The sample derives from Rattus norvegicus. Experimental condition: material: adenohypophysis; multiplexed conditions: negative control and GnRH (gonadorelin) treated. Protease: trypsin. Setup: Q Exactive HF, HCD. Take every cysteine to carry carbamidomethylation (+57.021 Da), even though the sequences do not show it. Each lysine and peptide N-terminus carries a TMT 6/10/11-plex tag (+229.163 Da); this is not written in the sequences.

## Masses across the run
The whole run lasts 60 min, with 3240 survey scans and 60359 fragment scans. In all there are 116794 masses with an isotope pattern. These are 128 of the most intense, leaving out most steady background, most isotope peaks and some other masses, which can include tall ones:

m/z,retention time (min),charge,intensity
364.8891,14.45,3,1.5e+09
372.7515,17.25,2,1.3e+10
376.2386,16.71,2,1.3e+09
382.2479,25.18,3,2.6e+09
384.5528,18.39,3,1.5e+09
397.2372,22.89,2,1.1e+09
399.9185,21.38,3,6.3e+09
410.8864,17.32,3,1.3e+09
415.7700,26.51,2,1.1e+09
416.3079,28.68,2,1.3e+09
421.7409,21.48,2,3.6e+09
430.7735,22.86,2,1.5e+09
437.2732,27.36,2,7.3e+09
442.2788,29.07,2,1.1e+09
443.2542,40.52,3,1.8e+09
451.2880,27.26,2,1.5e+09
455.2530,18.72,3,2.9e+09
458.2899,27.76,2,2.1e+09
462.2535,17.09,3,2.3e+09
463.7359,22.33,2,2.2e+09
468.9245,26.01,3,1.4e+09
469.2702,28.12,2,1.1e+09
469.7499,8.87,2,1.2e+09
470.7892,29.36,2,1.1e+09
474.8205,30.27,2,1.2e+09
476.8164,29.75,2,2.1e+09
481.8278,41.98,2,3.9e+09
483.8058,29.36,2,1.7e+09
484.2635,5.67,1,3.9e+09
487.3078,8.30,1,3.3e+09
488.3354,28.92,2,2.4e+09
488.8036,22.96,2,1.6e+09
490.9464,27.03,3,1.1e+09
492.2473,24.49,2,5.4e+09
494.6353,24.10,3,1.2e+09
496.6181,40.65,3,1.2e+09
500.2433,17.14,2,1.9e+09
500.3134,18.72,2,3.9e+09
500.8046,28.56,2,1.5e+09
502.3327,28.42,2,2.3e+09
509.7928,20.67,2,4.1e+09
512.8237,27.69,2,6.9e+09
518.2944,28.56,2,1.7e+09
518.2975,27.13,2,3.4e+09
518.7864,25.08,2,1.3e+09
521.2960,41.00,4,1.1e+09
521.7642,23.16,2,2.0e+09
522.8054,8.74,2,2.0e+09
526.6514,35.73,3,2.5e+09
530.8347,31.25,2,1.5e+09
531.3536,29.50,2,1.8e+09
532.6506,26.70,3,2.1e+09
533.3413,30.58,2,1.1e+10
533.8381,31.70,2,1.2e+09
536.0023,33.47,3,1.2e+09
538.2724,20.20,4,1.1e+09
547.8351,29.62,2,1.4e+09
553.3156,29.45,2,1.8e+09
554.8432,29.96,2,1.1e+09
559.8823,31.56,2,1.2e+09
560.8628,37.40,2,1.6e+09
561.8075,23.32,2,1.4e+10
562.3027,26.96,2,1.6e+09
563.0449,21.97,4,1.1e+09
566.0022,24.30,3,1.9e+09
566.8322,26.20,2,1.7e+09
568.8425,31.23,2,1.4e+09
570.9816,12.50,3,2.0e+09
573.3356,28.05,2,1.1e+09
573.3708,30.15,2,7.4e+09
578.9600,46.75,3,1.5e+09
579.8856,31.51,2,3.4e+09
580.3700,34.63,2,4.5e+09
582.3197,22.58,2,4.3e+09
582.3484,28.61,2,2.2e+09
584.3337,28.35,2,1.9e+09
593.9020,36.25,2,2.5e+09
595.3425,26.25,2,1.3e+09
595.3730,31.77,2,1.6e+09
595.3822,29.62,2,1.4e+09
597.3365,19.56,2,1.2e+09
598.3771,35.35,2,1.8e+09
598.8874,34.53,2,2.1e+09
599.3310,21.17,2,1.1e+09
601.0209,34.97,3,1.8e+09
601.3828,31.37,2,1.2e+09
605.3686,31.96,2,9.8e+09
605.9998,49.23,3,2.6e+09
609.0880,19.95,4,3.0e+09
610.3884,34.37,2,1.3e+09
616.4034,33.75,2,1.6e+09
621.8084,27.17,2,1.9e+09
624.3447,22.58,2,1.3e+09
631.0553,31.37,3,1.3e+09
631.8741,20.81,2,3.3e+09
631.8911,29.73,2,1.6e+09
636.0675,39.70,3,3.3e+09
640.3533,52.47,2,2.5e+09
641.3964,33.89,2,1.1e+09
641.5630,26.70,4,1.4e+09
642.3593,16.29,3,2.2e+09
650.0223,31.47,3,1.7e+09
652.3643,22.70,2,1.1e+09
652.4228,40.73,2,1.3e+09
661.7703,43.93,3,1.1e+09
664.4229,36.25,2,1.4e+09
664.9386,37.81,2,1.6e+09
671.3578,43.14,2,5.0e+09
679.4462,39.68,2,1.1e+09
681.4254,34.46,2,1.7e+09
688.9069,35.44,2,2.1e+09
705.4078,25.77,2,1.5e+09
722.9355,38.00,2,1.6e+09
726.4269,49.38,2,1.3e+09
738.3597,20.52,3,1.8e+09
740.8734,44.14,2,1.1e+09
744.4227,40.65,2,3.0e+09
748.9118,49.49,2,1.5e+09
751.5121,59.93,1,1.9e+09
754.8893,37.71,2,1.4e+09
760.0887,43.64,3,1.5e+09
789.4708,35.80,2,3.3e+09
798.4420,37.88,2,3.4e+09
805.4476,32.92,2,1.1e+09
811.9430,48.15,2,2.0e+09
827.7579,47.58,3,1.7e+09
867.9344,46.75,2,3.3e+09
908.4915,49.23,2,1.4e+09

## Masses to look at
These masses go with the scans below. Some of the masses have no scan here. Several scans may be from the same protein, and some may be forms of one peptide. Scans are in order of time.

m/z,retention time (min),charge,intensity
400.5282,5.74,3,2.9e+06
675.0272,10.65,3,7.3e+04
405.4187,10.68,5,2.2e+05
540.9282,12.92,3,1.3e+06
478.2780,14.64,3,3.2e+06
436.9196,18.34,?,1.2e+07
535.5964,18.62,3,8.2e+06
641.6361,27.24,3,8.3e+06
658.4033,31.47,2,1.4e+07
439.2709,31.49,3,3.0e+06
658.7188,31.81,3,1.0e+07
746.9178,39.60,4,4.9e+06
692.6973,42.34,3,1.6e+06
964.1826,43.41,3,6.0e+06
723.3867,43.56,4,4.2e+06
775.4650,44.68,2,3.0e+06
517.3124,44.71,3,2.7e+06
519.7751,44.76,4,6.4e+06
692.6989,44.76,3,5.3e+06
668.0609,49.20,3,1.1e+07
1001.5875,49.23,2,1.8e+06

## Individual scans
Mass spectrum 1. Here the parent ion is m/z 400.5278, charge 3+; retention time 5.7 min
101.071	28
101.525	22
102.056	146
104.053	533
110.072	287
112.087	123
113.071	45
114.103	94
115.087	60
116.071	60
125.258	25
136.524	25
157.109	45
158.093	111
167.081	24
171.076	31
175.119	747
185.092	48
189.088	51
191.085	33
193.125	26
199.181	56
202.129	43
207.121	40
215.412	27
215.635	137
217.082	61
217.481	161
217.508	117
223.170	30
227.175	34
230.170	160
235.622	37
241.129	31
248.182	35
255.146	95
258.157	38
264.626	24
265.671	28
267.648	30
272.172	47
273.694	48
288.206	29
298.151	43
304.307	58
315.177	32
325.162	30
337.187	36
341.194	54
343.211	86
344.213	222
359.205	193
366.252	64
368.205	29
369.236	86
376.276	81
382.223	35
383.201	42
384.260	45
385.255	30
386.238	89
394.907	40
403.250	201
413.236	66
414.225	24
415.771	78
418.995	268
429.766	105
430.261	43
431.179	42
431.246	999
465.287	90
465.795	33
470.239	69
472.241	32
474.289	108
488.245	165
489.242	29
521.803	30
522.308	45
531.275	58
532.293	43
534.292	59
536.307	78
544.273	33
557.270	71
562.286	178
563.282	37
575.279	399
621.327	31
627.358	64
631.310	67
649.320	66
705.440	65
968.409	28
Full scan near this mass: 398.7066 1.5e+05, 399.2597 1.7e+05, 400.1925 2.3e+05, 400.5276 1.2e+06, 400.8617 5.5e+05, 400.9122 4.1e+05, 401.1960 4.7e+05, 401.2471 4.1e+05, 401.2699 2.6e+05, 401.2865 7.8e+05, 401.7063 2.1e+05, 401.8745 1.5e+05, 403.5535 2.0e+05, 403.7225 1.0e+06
Assignment: unassigned

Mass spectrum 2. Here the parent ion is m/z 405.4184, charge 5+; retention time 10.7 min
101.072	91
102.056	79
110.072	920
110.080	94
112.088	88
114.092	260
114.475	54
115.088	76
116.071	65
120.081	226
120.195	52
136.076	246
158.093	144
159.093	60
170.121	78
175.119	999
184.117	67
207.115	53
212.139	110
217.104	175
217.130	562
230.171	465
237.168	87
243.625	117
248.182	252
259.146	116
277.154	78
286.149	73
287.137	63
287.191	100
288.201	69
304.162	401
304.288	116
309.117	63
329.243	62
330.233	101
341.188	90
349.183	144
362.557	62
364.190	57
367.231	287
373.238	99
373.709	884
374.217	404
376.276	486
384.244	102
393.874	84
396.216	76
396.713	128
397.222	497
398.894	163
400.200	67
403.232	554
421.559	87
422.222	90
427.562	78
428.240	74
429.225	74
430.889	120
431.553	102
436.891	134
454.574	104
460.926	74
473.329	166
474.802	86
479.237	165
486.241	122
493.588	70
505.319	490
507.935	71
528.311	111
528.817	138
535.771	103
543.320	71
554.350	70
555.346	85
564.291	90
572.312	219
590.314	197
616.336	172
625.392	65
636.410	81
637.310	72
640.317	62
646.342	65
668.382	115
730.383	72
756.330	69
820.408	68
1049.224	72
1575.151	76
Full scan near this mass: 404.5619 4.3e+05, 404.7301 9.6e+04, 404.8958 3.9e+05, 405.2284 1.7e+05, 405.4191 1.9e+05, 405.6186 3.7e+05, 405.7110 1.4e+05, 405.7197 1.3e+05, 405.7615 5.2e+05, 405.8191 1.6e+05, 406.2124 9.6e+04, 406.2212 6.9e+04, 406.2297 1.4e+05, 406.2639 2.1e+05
Assignment: HVCGHHLHTVGGVVER, probability 0.99
Annotated peaks: {"y1": 175.119, "y2": 304.162, "y3": 403.232, "y6": 616.336, "b1": 367.231, "b1++": 184.117, "b5": 820.408, "b6++": 479.237, "b7++": 535.771, "b9+++": 436.891, "b12+++": 507.935, "y1-NH3": 158.093, "y2-H2O": 286.149, "y2-NH3": 287.137, "Imm-E": 102.056, "Imm-H": 110.072, "Imm-R-NH3": 112.088, "tag ion": 230.171}

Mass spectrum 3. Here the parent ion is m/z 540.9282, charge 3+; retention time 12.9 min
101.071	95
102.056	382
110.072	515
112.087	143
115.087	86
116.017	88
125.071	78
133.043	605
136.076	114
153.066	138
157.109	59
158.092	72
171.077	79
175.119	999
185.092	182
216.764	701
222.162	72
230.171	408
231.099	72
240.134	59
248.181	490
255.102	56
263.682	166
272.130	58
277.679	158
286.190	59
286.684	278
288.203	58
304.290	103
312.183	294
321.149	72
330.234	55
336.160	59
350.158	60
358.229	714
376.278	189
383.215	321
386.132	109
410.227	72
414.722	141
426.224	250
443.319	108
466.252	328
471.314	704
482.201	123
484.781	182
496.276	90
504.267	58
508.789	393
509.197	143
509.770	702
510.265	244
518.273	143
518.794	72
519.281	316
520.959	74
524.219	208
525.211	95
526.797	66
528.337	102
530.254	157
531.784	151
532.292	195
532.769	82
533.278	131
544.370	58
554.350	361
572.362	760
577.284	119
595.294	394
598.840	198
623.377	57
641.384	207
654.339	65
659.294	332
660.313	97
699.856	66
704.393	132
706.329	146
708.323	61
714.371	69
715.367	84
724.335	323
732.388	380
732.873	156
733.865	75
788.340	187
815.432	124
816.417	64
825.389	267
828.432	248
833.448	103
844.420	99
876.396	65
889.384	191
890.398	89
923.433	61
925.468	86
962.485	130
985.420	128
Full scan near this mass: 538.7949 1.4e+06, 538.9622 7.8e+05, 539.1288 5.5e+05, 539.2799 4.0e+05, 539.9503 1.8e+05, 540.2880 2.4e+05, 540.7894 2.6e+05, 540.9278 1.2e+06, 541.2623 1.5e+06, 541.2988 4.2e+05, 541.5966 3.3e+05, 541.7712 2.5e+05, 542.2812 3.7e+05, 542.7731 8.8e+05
Assignment: QLTCTEEM[Oxidation]AHR, probability 0.99
Annotated peaks: {"y1": 175.119, "y3": 383.215, "y4": 530.254, "y5": 659.294, "y6": 788.340, "y7": 889.384, "y8++": 525.211, "b1": 358.229, "b2": 471.314, "b3": 572.362, "b4": 732.388, "b5": 833.448, "b6": 962.485, "y1-H2O": 157.109, "y1-NH3": 158.092, "y4-CH4SO": 466.252, "y5-CH4SO": 595.294, "y5-H2O++": 321.149, "y6-CH4SO": 724.335, "y7-CH4SO": 825.389, "y8-CH4SO": 985.420, "b3-H2O": 554.350, "b4-NH3": 715.367, "b5-H2O": 815.432, "b5-NH3": 816.417, "a1": 330.234, "a2": 443.319, "a3": 544.370, "a4": 704.393, "Imm-Q": 101.071, "Imm-E": 102.056, "Imm-H": 110.072, "Imm-R-NH3": 112.087, "Imm-C(cam)": 133.043, "tag ion": 230.171}

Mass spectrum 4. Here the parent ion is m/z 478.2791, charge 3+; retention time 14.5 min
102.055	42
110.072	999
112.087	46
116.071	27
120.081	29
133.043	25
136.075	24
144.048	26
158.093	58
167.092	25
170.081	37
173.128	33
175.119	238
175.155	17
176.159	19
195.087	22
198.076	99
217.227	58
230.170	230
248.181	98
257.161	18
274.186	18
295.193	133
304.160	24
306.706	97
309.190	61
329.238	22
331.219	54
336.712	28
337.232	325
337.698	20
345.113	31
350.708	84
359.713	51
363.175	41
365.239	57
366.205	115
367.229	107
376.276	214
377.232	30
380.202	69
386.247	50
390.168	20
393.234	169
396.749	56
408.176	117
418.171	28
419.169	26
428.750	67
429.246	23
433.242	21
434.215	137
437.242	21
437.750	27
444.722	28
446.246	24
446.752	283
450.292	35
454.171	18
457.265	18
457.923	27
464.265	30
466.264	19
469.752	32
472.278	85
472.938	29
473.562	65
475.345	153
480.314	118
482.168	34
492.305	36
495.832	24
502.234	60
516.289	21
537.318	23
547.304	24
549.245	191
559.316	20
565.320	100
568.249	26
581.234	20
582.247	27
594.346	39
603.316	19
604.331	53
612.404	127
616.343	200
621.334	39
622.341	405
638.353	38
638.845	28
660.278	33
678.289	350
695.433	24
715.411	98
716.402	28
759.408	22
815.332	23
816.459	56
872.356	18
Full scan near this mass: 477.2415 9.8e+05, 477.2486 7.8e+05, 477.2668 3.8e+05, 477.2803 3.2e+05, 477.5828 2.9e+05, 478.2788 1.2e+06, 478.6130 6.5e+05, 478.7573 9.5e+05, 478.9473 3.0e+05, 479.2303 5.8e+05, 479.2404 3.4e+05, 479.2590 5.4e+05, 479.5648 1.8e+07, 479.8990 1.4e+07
Compared with scan 2, the neutral mass is about 590.24 Da lighter. Shared peaks include scan 2's b1, y1, y2 and y6.
Assignment: HLHTVGGVVER, probability 0.99
Annotated peaks: {"y1": 175.119, "y2": 304.160, "y5": 559.316, "y6": 616.343, "y7": 715.411, "y8": 816.459, "b1": 367.229, "b2": 480.314, "b3++": 309.190, "b4++": 359.713, "b7++": 466.264, "y1-NH3": 158.093, "b4-H2O++": 350.708, "b6-H2O++": 428.750, "b7-H2O++": 457.265, "parent-H2O+++": 472.278, "Imm-E": 102.055, "Imm-H": 110.072, "Imm-R-NH3": 112.087, "tag ion": 230.170}

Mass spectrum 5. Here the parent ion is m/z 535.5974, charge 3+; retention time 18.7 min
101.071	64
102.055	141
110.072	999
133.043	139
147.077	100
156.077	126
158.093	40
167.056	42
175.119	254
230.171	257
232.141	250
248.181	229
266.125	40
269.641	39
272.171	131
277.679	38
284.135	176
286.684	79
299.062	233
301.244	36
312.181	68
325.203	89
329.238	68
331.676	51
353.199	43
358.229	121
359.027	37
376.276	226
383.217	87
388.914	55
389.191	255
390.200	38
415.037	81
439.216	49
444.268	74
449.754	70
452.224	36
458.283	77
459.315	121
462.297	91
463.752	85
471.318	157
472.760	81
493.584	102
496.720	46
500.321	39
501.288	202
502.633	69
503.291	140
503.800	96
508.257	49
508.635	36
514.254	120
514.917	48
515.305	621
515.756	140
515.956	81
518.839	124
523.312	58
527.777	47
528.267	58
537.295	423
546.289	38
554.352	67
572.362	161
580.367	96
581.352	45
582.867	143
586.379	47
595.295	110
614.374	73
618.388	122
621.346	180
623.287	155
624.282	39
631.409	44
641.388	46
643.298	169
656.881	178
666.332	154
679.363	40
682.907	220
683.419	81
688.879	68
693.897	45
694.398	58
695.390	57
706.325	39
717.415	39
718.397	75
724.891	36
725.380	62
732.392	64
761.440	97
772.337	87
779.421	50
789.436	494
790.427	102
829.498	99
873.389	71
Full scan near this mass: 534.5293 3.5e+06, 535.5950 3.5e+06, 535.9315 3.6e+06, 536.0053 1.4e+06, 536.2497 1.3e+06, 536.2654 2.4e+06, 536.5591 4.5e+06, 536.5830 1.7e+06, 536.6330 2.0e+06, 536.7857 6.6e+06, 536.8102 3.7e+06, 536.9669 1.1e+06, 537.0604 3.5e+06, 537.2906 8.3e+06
Against scan 3, the neutral mass is about 15.99 Da lighter. The peaks in common include scan 3's b1, b2, b3, b4, y1 and y3. Shifted by that mass: scan 3's y4 to 514.254, y5 to 643.298, y6 to 772.337, y7 to 873.389.
Assignment: QLTCTEEMAHR, probability 0.99
Annotated peaks: {"y1": 175.119, "y2": 312.181, "y3": 383.217, "y4": 514.254, "y5": 643.298, "y6": 772.337, "y7": 873.389, "y10++": 624.282, "b1": 358.229, "b2": 471.318, "b3": 572.362, "b4": 732.392, "y1-NH3": 158.093, "b3-H2O": 554.352, "Imm-Q": 101.071, "Imm-E": 102.055, "Imm-H": 110.072, "Imm-C(cam)": 133.043, "tag ion": 230.171}

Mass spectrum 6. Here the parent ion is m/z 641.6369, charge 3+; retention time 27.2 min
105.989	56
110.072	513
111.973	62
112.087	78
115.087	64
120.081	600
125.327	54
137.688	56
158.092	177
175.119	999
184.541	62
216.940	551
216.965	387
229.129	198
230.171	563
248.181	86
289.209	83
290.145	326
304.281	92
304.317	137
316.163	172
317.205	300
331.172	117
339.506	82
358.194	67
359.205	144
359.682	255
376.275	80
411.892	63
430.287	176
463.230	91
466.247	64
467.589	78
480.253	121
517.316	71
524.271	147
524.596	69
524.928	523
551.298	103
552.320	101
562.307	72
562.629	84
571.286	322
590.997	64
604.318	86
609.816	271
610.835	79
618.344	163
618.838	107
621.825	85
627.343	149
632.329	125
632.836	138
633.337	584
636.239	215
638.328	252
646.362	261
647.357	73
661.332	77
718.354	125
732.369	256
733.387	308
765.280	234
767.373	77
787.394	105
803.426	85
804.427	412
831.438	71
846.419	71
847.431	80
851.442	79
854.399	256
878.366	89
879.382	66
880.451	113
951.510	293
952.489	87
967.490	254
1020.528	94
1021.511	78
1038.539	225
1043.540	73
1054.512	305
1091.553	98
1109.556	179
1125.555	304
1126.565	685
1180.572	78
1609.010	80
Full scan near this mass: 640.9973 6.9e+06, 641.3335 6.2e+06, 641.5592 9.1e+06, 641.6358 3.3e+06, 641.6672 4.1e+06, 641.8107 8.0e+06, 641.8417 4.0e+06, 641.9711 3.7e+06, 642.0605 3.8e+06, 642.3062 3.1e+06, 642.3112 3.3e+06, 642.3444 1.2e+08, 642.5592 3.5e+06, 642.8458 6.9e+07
Assignment: MYHGIQDYDPDSPR, probability 0.99
Annotated peaks: {"y1": 175.119, "y3": 359.205, "y5": 571.286, "b2": 524.271, "b3": 661.332, "b3++": 331.172, "b4": 718.354, "b4++": 359.682, "b5": 831.438, "b6++": 480.253, "y1-NH3": 158.092, "a3": 633.337, "Imm-H": 110.072, "Imm-R-NH3": 112.087, "tag ion": 230.171}
Probably co-isolated: SISESAFSAR (2+, m/z 642.34): b2 430.287, b3 517.316, y5 551.298, y6 638.328, b4 646.362, y7 767.373, b6 804.427, y8 854.399, y9 967.490, b8 1038.539

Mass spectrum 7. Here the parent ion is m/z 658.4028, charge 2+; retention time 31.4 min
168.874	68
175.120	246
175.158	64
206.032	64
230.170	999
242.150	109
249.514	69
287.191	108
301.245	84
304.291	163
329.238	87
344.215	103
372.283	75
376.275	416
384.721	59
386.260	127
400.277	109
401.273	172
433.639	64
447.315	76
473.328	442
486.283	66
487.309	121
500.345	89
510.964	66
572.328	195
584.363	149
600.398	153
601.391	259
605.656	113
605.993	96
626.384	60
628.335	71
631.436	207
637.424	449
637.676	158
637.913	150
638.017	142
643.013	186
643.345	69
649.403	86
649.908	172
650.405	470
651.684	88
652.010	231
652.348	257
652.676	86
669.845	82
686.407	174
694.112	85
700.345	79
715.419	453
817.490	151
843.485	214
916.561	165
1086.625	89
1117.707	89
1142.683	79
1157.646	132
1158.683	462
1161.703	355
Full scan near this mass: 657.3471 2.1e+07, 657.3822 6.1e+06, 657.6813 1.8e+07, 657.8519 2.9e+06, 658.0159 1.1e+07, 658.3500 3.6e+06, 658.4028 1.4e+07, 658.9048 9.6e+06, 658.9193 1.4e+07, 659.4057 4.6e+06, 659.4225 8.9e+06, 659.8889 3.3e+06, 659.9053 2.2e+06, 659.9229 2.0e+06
Assignment: GLSLDQPK, probability 0.99
Annotated peaks: {"y1": 376.275, "y2": 473.328, "y3": 601.391, "b1": 287.191, "b2": 400.277, "b3": 487.309, "b4": 600.398, "b5": 715.419, "b6": 843.485, "y3-NH3": 584.363, "a2": 372.283, "parent-H2O++": 649.403, "tag ion": 230.170}

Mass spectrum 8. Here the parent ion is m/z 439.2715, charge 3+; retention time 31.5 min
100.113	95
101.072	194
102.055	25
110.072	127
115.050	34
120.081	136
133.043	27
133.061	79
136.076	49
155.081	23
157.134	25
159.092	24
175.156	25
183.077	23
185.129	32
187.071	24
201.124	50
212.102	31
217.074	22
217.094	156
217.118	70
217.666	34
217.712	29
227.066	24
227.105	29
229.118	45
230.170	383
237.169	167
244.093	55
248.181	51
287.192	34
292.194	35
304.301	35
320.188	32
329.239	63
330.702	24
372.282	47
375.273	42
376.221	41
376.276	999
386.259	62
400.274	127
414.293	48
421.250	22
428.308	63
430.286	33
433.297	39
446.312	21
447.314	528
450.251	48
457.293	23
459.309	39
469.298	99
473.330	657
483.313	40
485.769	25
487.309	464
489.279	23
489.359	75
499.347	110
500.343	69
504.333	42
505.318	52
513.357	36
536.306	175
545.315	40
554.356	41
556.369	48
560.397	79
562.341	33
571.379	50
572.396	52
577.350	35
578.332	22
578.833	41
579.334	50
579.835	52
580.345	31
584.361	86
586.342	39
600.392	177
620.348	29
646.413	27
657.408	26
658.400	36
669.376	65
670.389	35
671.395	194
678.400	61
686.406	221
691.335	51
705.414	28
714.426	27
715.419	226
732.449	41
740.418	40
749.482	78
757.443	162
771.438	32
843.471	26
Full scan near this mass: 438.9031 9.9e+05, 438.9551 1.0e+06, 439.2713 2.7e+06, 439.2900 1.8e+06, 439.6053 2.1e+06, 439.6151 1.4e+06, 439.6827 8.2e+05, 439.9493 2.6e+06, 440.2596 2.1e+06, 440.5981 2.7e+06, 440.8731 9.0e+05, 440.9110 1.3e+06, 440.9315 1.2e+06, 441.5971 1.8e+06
Same neutral mass as scan 7, at another charge and at about the same time. The peaks in common include scan 7's b1, b2, b3, b4, b5, b6, y1 and y2.
Assignment: GLSLDQPK, probability 0.99
Annotated peaks: {"y1": 376.276, "y2": 473.330, "y2++": 237.169, "b1": 287.192, "b2": 400.274, "b3": 487.309, "b4": 600.392, "b5": 715.419, "b6": 843.471, "y3-NH3": 584.361, "y6-NH3++": 450.251, "b3-H2O": 469.298, "a2": 372.282, "a3": 459.309, "a4": 572.396, "parent++": 658.400, "Imm-Q": 101.072, "tag ion": 230.170}

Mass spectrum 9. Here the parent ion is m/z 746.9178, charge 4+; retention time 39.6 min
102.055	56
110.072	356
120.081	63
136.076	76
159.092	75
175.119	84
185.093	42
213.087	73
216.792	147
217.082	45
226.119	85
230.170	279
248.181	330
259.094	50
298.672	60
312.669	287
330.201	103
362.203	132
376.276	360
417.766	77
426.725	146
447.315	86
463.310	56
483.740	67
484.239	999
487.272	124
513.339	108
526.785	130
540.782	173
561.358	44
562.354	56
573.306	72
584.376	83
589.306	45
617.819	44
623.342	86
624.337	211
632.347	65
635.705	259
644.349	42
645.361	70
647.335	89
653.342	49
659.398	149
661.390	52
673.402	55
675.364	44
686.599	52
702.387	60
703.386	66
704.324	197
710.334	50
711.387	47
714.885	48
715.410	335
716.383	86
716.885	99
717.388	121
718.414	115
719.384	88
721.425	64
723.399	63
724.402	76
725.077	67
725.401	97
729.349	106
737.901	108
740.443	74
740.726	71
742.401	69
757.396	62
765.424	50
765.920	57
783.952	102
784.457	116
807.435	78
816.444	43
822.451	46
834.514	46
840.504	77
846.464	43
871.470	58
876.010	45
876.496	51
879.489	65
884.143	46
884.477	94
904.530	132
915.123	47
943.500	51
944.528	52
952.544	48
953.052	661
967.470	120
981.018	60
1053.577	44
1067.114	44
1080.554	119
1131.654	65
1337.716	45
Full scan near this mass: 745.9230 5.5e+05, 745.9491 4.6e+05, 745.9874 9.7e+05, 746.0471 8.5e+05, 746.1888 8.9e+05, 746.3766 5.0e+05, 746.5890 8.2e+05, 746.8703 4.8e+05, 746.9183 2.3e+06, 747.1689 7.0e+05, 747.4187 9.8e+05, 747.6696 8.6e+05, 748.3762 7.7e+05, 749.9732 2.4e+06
Assignment: not identified

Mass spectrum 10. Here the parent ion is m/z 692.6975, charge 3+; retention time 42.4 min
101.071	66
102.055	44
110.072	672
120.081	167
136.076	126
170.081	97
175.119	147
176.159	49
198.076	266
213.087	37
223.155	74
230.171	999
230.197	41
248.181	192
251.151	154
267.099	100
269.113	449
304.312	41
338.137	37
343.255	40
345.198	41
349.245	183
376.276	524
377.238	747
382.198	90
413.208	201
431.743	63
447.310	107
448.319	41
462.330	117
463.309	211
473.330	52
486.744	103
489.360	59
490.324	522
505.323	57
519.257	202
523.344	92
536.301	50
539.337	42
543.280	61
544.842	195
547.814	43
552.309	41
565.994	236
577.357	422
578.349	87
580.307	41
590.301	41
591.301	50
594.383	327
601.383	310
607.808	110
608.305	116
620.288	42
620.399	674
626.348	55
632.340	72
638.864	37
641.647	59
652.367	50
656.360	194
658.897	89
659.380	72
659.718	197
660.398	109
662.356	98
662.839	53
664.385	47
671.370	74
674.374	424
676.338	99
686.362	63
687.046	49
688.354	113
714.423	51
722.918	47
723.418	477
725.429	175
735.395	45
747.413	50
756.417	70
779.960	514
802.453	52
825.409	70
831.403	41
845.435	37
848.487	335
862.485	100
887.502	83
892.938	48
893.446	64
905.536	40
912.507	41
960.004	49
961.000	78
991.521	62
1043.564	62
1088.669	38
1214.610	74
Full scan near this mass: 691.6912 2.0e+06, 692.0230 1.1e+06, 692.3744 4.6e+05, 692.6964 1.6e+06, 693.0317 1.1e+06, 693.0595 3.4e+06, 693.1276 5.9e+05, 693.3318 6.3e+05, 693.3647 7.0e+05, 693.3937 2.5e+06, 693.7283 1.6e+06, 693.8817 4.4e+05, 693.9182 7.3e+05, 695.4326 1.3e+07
Assignment: N[Deamidated]NGTAHFLEHMAFK, probability 0.85; alternatively NN[Deamidated]GTAHFLEHMAFK, probability 0.10
These differ only in where the modification sits.
Annotated peaks (first sequence): {"y1": 376.276, "y2": 523.344, "y3": 594.383, "y4": 725.429, "y5": 862.485, "y5++": 431.743, "y6": 991.521, "y8++": 626.348, "b1": 345.198, "b5": 688.354, "b6": 825.409, "b6++": 413.208, "b7++": 486.744, "b8++": 543.280, "b9": 1214.610, "b9++": 607.808, "b10++": 676.338, "y3-NH3": 577.357, "y9-NH3++": 686.362, "Imm-E": 102.055, "Imm-H": 110.072, "Imm-F": 120.081, "tag ion": 230.171, "b9++ isotope": 608.305}

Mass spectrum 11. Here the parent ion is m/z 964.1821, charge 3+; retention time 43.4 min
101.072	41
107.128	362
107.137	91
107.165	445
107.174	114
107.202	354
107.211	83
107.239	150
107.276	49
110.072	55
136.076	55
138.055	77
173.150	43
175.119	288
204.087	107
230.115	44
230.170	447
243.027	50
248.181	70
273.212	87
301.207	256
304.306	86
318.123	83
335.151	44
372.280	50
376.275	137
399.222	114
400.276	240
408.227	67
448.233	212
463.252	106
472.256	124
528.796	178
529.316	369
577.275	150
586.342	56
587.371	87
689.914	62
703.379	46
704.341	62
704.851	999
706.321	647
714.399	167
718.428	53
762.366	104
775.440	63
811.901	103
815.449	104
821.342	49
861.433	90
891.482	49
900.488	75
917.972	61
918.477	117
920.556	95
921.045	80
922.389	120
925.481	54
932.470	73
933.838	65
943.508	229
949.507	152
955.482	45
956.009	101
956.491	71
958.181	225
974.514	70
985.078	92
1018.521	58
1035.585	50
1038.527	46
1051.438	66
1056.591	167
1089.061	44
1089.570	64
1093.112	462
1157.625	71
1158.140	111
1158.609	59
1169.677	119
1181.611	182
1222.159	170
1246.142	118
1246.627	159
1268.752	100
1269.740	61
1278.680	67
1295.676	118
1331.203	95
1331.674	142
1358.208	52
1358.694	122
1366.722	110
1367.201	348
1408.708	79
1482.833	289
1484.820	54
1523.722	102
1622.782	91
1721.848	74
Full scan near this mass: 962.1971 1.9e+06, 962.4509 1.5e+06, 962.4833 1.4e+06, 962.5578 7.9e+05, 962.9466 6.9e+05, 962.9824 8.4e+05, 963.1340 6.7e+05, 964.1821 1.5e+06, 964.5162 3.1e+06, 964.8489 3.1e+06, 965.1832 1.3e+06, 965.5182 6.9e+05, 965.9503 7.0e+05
Assignment: AVEGQTQLLVVDKETDEELCR, probability 0.99
Annotated peaks: {"y1": 175.119, "y2": 335.151, "y3": 448.233, "y4": 577.275, "y5": 706.321, "y6": 821.342, "y7": 922.389, "y8": 1051.438, "y9": 1408.708, "y9++": 704.851, "y10": 1523.722, "y10++": 762.366, "y11": 1622.782, "y11++": 811.901, "y12": 1721.848, "y12++": 861.433, "y13++": 917.972, "y14++": 974.514, "y15++": 1038.527, "y16++": 1089.061, "y18++": 1181.611, "y19++": 1246.142, "y20++": 1295.676, "b1": 301.207, "b2": 400.276, "b3": 529.316, "b4": 586.342, "b5": 714.399, "b6": 815.449, "b7": 943.508, "b8": 1056.591, "b9": 1169.677, "b10": 1268.752, "b12": 1482.833, "b13++": 920.556, "b14++": 985.078, "b15++": 1035.585, "b16++": 1093.112, "b17++": 1157.625, "b18++": 1222.159, "b19++": 1278.680, "b20++": 1358.694, "y2-NH3": 318.123, "b7-H2O": 925.481, "a1": 273.212, "a2": 372.280, "parent-H2O+++": 958.181, "internal-QT": 230.115, "internal-DKET": 703.379, "Imm-Q": 101.072, "tag ion": 230.170, "y13++ isotope": 918.477, "y16++ isotope": 1089.570}

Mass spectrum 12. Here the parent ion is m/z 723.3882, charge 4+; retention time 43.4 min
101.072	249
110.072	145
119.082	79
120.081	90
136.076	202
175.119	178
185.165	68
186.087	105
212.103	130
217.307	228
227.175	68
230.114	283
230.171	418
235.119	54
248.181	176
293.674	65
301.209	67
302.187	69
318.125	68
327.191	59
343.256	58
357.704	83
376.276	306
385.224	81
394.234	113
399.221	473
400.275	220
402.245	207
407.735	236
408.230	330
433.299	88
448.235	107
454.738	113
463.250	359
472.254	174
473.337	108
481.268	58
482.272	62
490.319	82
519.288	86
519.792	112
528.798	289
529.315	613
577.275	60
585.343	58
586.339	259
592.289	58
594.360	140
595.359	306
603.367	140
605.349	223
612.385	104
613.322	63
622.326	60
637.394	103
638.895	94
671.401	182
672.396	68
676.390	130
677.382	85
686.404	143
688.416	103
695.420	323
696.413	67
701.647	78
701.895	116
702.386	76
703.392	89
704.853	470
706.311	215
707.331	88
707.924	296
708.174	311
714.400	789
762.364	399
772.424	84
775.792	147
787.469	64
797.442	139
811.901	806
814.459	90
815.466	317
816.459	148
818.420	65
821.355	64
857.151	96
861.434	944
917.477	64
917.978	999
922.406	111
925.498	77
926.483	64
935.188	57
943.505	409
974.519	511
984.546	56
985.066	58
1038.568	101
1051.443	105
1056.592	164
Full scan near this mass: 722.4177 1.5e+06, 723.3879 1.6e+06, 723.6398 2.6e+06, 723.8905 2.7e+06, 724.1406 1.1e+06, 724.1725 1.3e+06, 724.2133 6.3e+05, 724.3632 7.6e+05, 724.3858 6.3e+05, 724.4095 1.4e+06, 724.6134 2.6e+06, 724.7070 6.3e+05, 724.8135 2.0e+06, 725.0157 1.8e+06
The same neutral mass as scan 11, in a different charge state and at about the same time. Shared peaks include that scan's y7, y8, y9++, y10++, y11++, y12++, y13++ and y14++.
Assignment: AVEGQTQLLVVDKETDEELCR, probability 0.99
Annotated peaks: {"y1": 175.119, "y3": 448.235, "y4": 577.275, "y5": 706.311, "y6": 821.355, "y7": 922.406, "y8": 1051.443, "y9++": 704.853, "y10++": 762.364, "y11++": 811.901, "y12++": 861.434, "y13++": 917.978, "y14++": 974.519, "b1": 301.209, "b2": 400.275, "b3": 529.315, "b4": 586.339, "b5": 714.400, "b7": 943.505, "b8": 1056.592, "b14++": 985.066, "y2-NH3": 318.125, "b6-H2O": 797.442, "b7-H2O": 925.498, "b7-NH3": 926.483, "b8-H2O": 1038.568, "a5": 686.404, "internal-GQ": 186.087, "internal-QT-H2O": 212.103, "internal-LL": 227.175, "internal-QT": 230.114, "Imm-Q": 101.072, "tag ion": 230.171}

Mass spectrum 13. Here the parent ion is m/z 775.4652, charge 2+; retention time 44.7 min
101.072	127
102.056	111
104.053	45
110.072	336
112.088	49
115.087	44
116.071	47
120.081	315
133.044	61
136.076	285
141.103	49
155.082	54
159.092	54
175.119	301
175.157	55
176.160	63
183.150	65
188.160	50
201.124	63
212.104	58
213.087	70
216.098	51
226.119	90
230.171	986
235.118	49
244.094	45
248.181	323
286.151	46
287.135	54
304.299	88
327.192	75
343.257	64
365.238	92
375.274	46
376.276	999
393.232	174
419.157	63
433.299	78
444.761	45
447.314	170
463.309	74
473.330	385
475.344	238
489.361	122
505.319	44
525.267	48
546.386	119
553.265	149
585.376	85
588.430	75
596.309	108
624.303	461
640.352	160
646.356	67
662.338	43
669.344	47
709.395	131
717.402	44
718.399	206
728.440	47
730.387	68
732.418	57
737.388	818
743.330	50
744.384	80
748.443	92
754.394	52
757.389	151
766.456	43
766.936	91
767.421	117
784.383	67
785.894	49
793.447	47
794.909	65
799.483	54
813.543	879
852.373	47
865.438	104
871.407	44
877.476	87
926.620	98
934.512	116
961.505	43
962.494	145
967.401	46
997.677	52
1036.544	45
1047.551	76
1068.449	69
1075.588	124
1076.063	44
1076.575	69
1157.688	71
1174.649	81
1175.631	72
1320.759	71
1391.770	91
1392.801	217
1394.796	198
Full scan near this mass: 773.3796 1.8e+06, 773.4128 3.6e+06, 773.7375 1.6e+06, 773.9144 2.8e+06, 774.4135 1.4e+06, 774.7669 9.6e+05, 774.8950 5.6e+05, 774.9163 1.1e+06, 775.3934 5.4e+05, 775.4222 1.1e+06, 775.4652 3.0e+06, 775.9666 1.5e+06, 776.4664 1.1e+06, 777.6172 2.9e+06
Assignment: YCALPQIVK, probability 0.99
Annotated peaks: {"y1": 376.276, "y2": 475.344, "y3": 588.430, "y5": 813.543, "y6": 926.620, "y7": 997.677, "y8": 1157.688, "b1": 393.232, "b2": 553.265, "b3": 624.303, "b4": 737.388, "b6": 962.494, "b7": 1075.588, "b8": 1174.649, "a1": 365.238, "a2": 525.267, "a3": 596.309, "a4": 709.395, "parent-H2O++": 766.456, "parent-NH3++": 766.936, "Imm-Q": 101.072, "Imm-C(cam)": 133.044, "Imm-Y": 136.076, "tag ion": 230.171}

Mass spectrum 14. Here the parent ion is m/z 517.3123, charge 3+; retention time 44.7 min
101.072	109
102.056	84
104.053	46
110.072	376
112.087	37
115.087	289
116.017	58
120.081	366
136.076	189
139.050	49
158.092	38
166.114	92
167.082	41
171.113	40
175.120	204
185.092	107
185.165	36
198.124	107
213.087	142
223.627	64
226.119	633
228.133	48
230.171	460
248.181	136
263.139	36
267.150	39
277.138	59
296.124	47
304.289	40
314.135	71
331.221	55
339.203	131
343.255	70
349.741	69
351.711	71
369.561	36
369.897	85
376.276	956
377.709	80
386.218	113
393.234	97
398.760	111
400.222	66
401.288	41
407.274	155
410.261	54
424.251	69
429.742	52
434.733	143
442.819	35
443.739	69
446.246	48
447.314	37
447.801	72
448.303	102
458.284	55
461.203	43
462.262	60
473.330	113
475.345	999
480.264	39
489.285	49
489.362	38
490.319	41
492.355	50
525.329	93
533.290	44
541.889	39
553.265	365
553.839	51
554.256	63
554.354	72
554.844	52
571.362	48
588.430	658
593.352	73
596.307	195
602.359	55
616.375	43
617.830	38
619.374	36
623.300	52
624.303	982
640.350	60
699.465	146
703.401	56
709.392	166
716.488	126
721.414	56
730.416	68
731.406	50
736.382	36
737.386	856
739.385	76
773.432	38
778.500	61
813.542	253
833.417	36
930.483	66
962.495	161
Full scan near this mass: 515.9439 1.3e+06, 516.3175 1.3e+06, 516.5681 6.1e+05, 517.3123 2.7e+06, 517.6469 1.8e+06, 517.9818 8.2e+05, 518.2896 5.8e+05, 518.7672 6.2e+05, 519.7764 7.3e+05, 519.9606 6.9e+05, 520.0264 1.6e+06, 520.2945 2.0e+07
The same neutral mass as scan 13, in a different charge state and at about the same time. Recurring here: that scan's b2, b3, b4, b6, y1, y2, y3 and y5.
Assignment: YCALPQIVK, probability 0.99
Annotated peaks: {"y1": 376.276, "y2": 475.345, "y3": 588.430, "y4": 716.488, "y5": 813.542, "y5++": 407.274, "b1": 393.234, "b2": 553.265, "b3": 624.303, "b4": 737.386, "b6": 962.495, "y4-NH3": 699.465, "y5-NH3++": 398.760, "a3": 596.307, "a4": 709.392, "internal-PQ-CO": 198.124, "internal-PQ": 226.119, "internal-LPQ": 339.203, "Imm-Q": 101.072, "Imm-Y": 136.076, "tag ion": 230.171}

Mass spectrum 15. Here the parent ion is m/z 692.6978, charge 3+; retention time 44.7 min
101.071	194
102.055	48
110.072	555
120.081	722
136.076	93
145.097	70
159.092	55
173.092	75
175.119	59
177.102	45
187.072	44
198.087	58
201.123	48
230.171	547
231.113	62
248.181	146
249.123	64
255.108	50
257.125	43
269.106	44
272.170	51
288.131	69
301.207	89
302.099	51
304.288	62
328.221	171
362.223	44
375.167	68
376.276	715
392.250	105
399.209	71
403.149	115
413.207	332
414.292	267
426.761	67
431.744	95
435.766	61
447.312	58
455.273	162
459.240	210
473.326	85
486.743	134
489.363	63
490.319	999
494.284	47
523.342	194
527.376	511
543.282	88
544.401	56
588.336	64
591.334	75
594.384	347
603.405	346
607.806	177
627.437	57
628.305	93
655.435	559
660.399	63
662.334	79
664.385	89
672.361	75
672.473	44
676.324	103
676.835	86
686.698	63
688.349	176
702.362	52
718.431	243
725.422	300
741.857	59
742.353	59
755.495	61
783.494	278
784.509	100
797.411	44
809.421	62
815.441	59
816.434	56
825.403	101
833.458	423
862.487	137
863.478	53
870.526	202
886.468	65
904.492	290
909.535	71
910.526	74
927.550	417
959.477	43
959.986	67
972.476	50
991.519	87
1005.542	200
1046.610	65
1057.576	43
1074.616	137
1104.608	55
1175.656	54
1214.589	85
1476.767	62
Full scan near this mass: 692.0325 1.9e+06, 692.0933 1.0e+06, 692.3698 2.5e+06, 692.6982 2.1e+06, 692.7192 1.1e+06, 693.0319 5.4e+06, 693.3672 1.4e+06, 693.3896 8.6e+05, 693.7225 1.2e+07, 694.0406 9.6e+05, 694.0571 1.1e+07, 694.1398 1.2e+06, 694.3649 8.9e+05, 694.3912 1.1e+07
Same precursor as scan 10, but 2 min later. A modification may sit on another residue here, which would move the fragments between the two sites. Recurring here: scan 10's b10++, y1, y2, y3, y4, y5, y5++ and y6.
Assignment: NN[Deamidated]GTAHFLEHMAFK, probability 0.85; alternatively N[Deamidated]NGTAHFLEHMAFK, probability 0.10
These differ only in where the modification sits.
Annotated peaks (first sequence): {"y1": 376.276, "y2": 523.342, "y3": 594.384, "y4": 725.422, "y5": 862.487, "y5++": 431.744, "y6": 991.519, "y7": 1104.608, "y12++": 809.421, "b2": 459.240, "b5": 688.349, "b6": 825.403, "b6++": 413.207, "b7": 972.476, "b7++": 486.743, "b8++": 543.282, "b9": 1214.589, "b9++": 607.806, "b10++": 676.324, "b11++": 741.857, "a6": 797.411, "parent-H2O+++": 686.698, "Imm-E": 102.055, "Imm-H": 110.072, "Imm-F": 120.081, "tag ion": 230.171, "b11++ isotope": 742.353}

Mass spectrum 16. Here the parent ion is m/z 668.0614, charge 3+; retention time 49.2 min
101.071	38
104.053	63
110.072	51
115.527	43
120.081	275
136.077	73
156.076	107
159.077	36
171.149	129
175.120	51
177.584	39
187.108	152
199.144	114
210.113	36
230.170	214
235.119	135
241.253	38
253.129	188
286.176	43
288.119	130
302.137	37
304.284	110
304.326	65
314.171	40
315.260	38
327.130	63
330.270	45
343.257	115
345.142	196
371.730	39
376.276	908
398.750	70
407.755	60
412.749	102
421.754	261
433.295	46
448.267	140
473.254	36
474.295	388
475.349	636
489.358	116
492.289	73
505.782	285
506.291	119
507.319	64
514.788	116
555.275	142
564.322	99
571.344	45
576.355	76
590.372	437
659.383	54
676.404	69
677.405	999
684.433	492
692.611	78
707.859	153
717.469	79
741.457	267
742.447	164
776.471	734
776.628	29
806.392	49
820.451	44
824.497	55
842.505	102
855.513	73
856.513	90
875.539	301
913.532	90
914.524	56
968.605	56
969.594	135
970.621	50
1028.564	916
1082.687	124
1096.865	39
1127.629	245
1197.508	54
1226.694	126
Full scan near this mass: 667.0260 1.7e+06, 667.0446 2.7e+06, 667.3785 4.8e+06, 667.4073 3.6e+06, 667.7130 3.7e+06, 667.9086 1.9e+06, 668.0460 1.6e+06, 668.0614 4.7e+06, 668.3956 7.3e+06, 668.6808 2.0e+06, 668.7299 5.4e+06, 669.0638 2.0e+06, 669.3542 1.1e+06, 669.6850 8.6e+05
Assignment: LMPLGTADVVVSDVK, probability 0.99
Annotated peaks: {"y1": 376.276, "y2": 475.349, "y3": 590.372, "y4": 677.405, "y5": 776.471, "y6": 875.539, "b1": 343.257, "b2": 474.295, "b3": 571.344, "b4": 684.433, "b5": 741.457, "b6": 842.505, "b7": 913.532, "b8": 1028.564, "b9": 1127.629, "b10": 1226.694, "y4-H2O": 659.383, "b6-H2O": 824.497, "a1": 315.260, "internal-GT": 159.077, "internal-VV-CO": 171.149, "internal-VS": 187.108, "internal-VV": 199.144, "internal-VVS": 286.176, "internal-TAD": 288.119, "internal-VSD": 302.137, "internal-DVV": 314.171, "internal-GTAD": 345.142, "internal-PLGTAD": 555.275, "Imm-M": 104.053, "tag ion": 230.170}

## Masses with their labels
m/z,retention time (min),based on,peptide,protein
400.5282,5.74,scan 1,not assigned,-
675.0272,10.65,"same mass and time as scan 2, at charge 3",HVCGHHLHTVGGVVER,Rell1
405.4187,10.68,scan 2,HVCGHHLHTVGGVVER,Rell1
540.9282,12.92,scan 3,QLTCTEEM[Oxidation]AHR,Nherf2
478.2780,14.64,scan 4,HLHTVGGVVER,Rell1
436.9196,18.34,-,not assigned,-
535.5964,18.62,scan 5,QLTCTEEMAHR,Nherf2
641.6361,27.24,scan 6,MYHGIQDYDPDSPR,Phyh
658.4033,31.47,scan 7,GLSLDQPK,Mvb12a
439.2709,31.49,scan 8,GLSLDQPK,Mvb12a
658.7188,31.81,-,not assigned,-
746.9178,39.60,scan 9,not assigned,-
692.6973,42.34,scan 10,N[Deamidated]NGTAHFLEHMAFK (site uncertain),Pmpcb
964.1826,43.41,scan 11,AVEGQTQLLVVDKETDEELCR,Nherf2
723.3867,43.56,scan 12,AVEGQTQLLVVDKETDEELCR,Nherf2
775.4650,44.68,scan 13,YCALPQIVK,Phyh
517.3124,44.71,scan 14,YCALPQIVK,Phyh
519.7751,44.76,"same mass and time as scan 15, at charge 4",NN[Deamidated]GTAHFLEHMAFK (site uncertain),Pmpcb
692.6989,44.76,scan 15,NN[Deamidated]GTAHFLEHMAFK (site uncertain),Pmpcb
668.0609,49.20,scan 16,LMPLGTADVVVSDVK,Mvb12a
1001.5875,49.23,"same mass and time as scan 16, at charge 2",LMPLGTADVVVSDVK,Mvb12a

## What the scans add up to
- Scans 2 and 4: 2 peptides of RELT-like 1 (Rell1, A0A8I6AI49). These scans cover residues 203-218 of its 300 residues.
- Scans 3, 5, 11 and 12: 2 peptides of Na(+)/H(+) exchange regulatory cofactor NHE-RF2 (Nherf2, Q920G2). These scans cover residues 78-98 and 100-110 of its 337 residues.
- Scans 6, 13 and 14: 2 peptides of Phytanoyl-CoA dioxygenase, peroxisomal (Phyh, P57093). These scans cover residues 133-141 and 232-245 of its 338 residues.
- Scans 7, 8 and 16: 2 peptides of Multivesicular body subunit 12A (Mvb12a, Q6P777). These scans cover residues 107-121 and 166-173 of its 271 residues.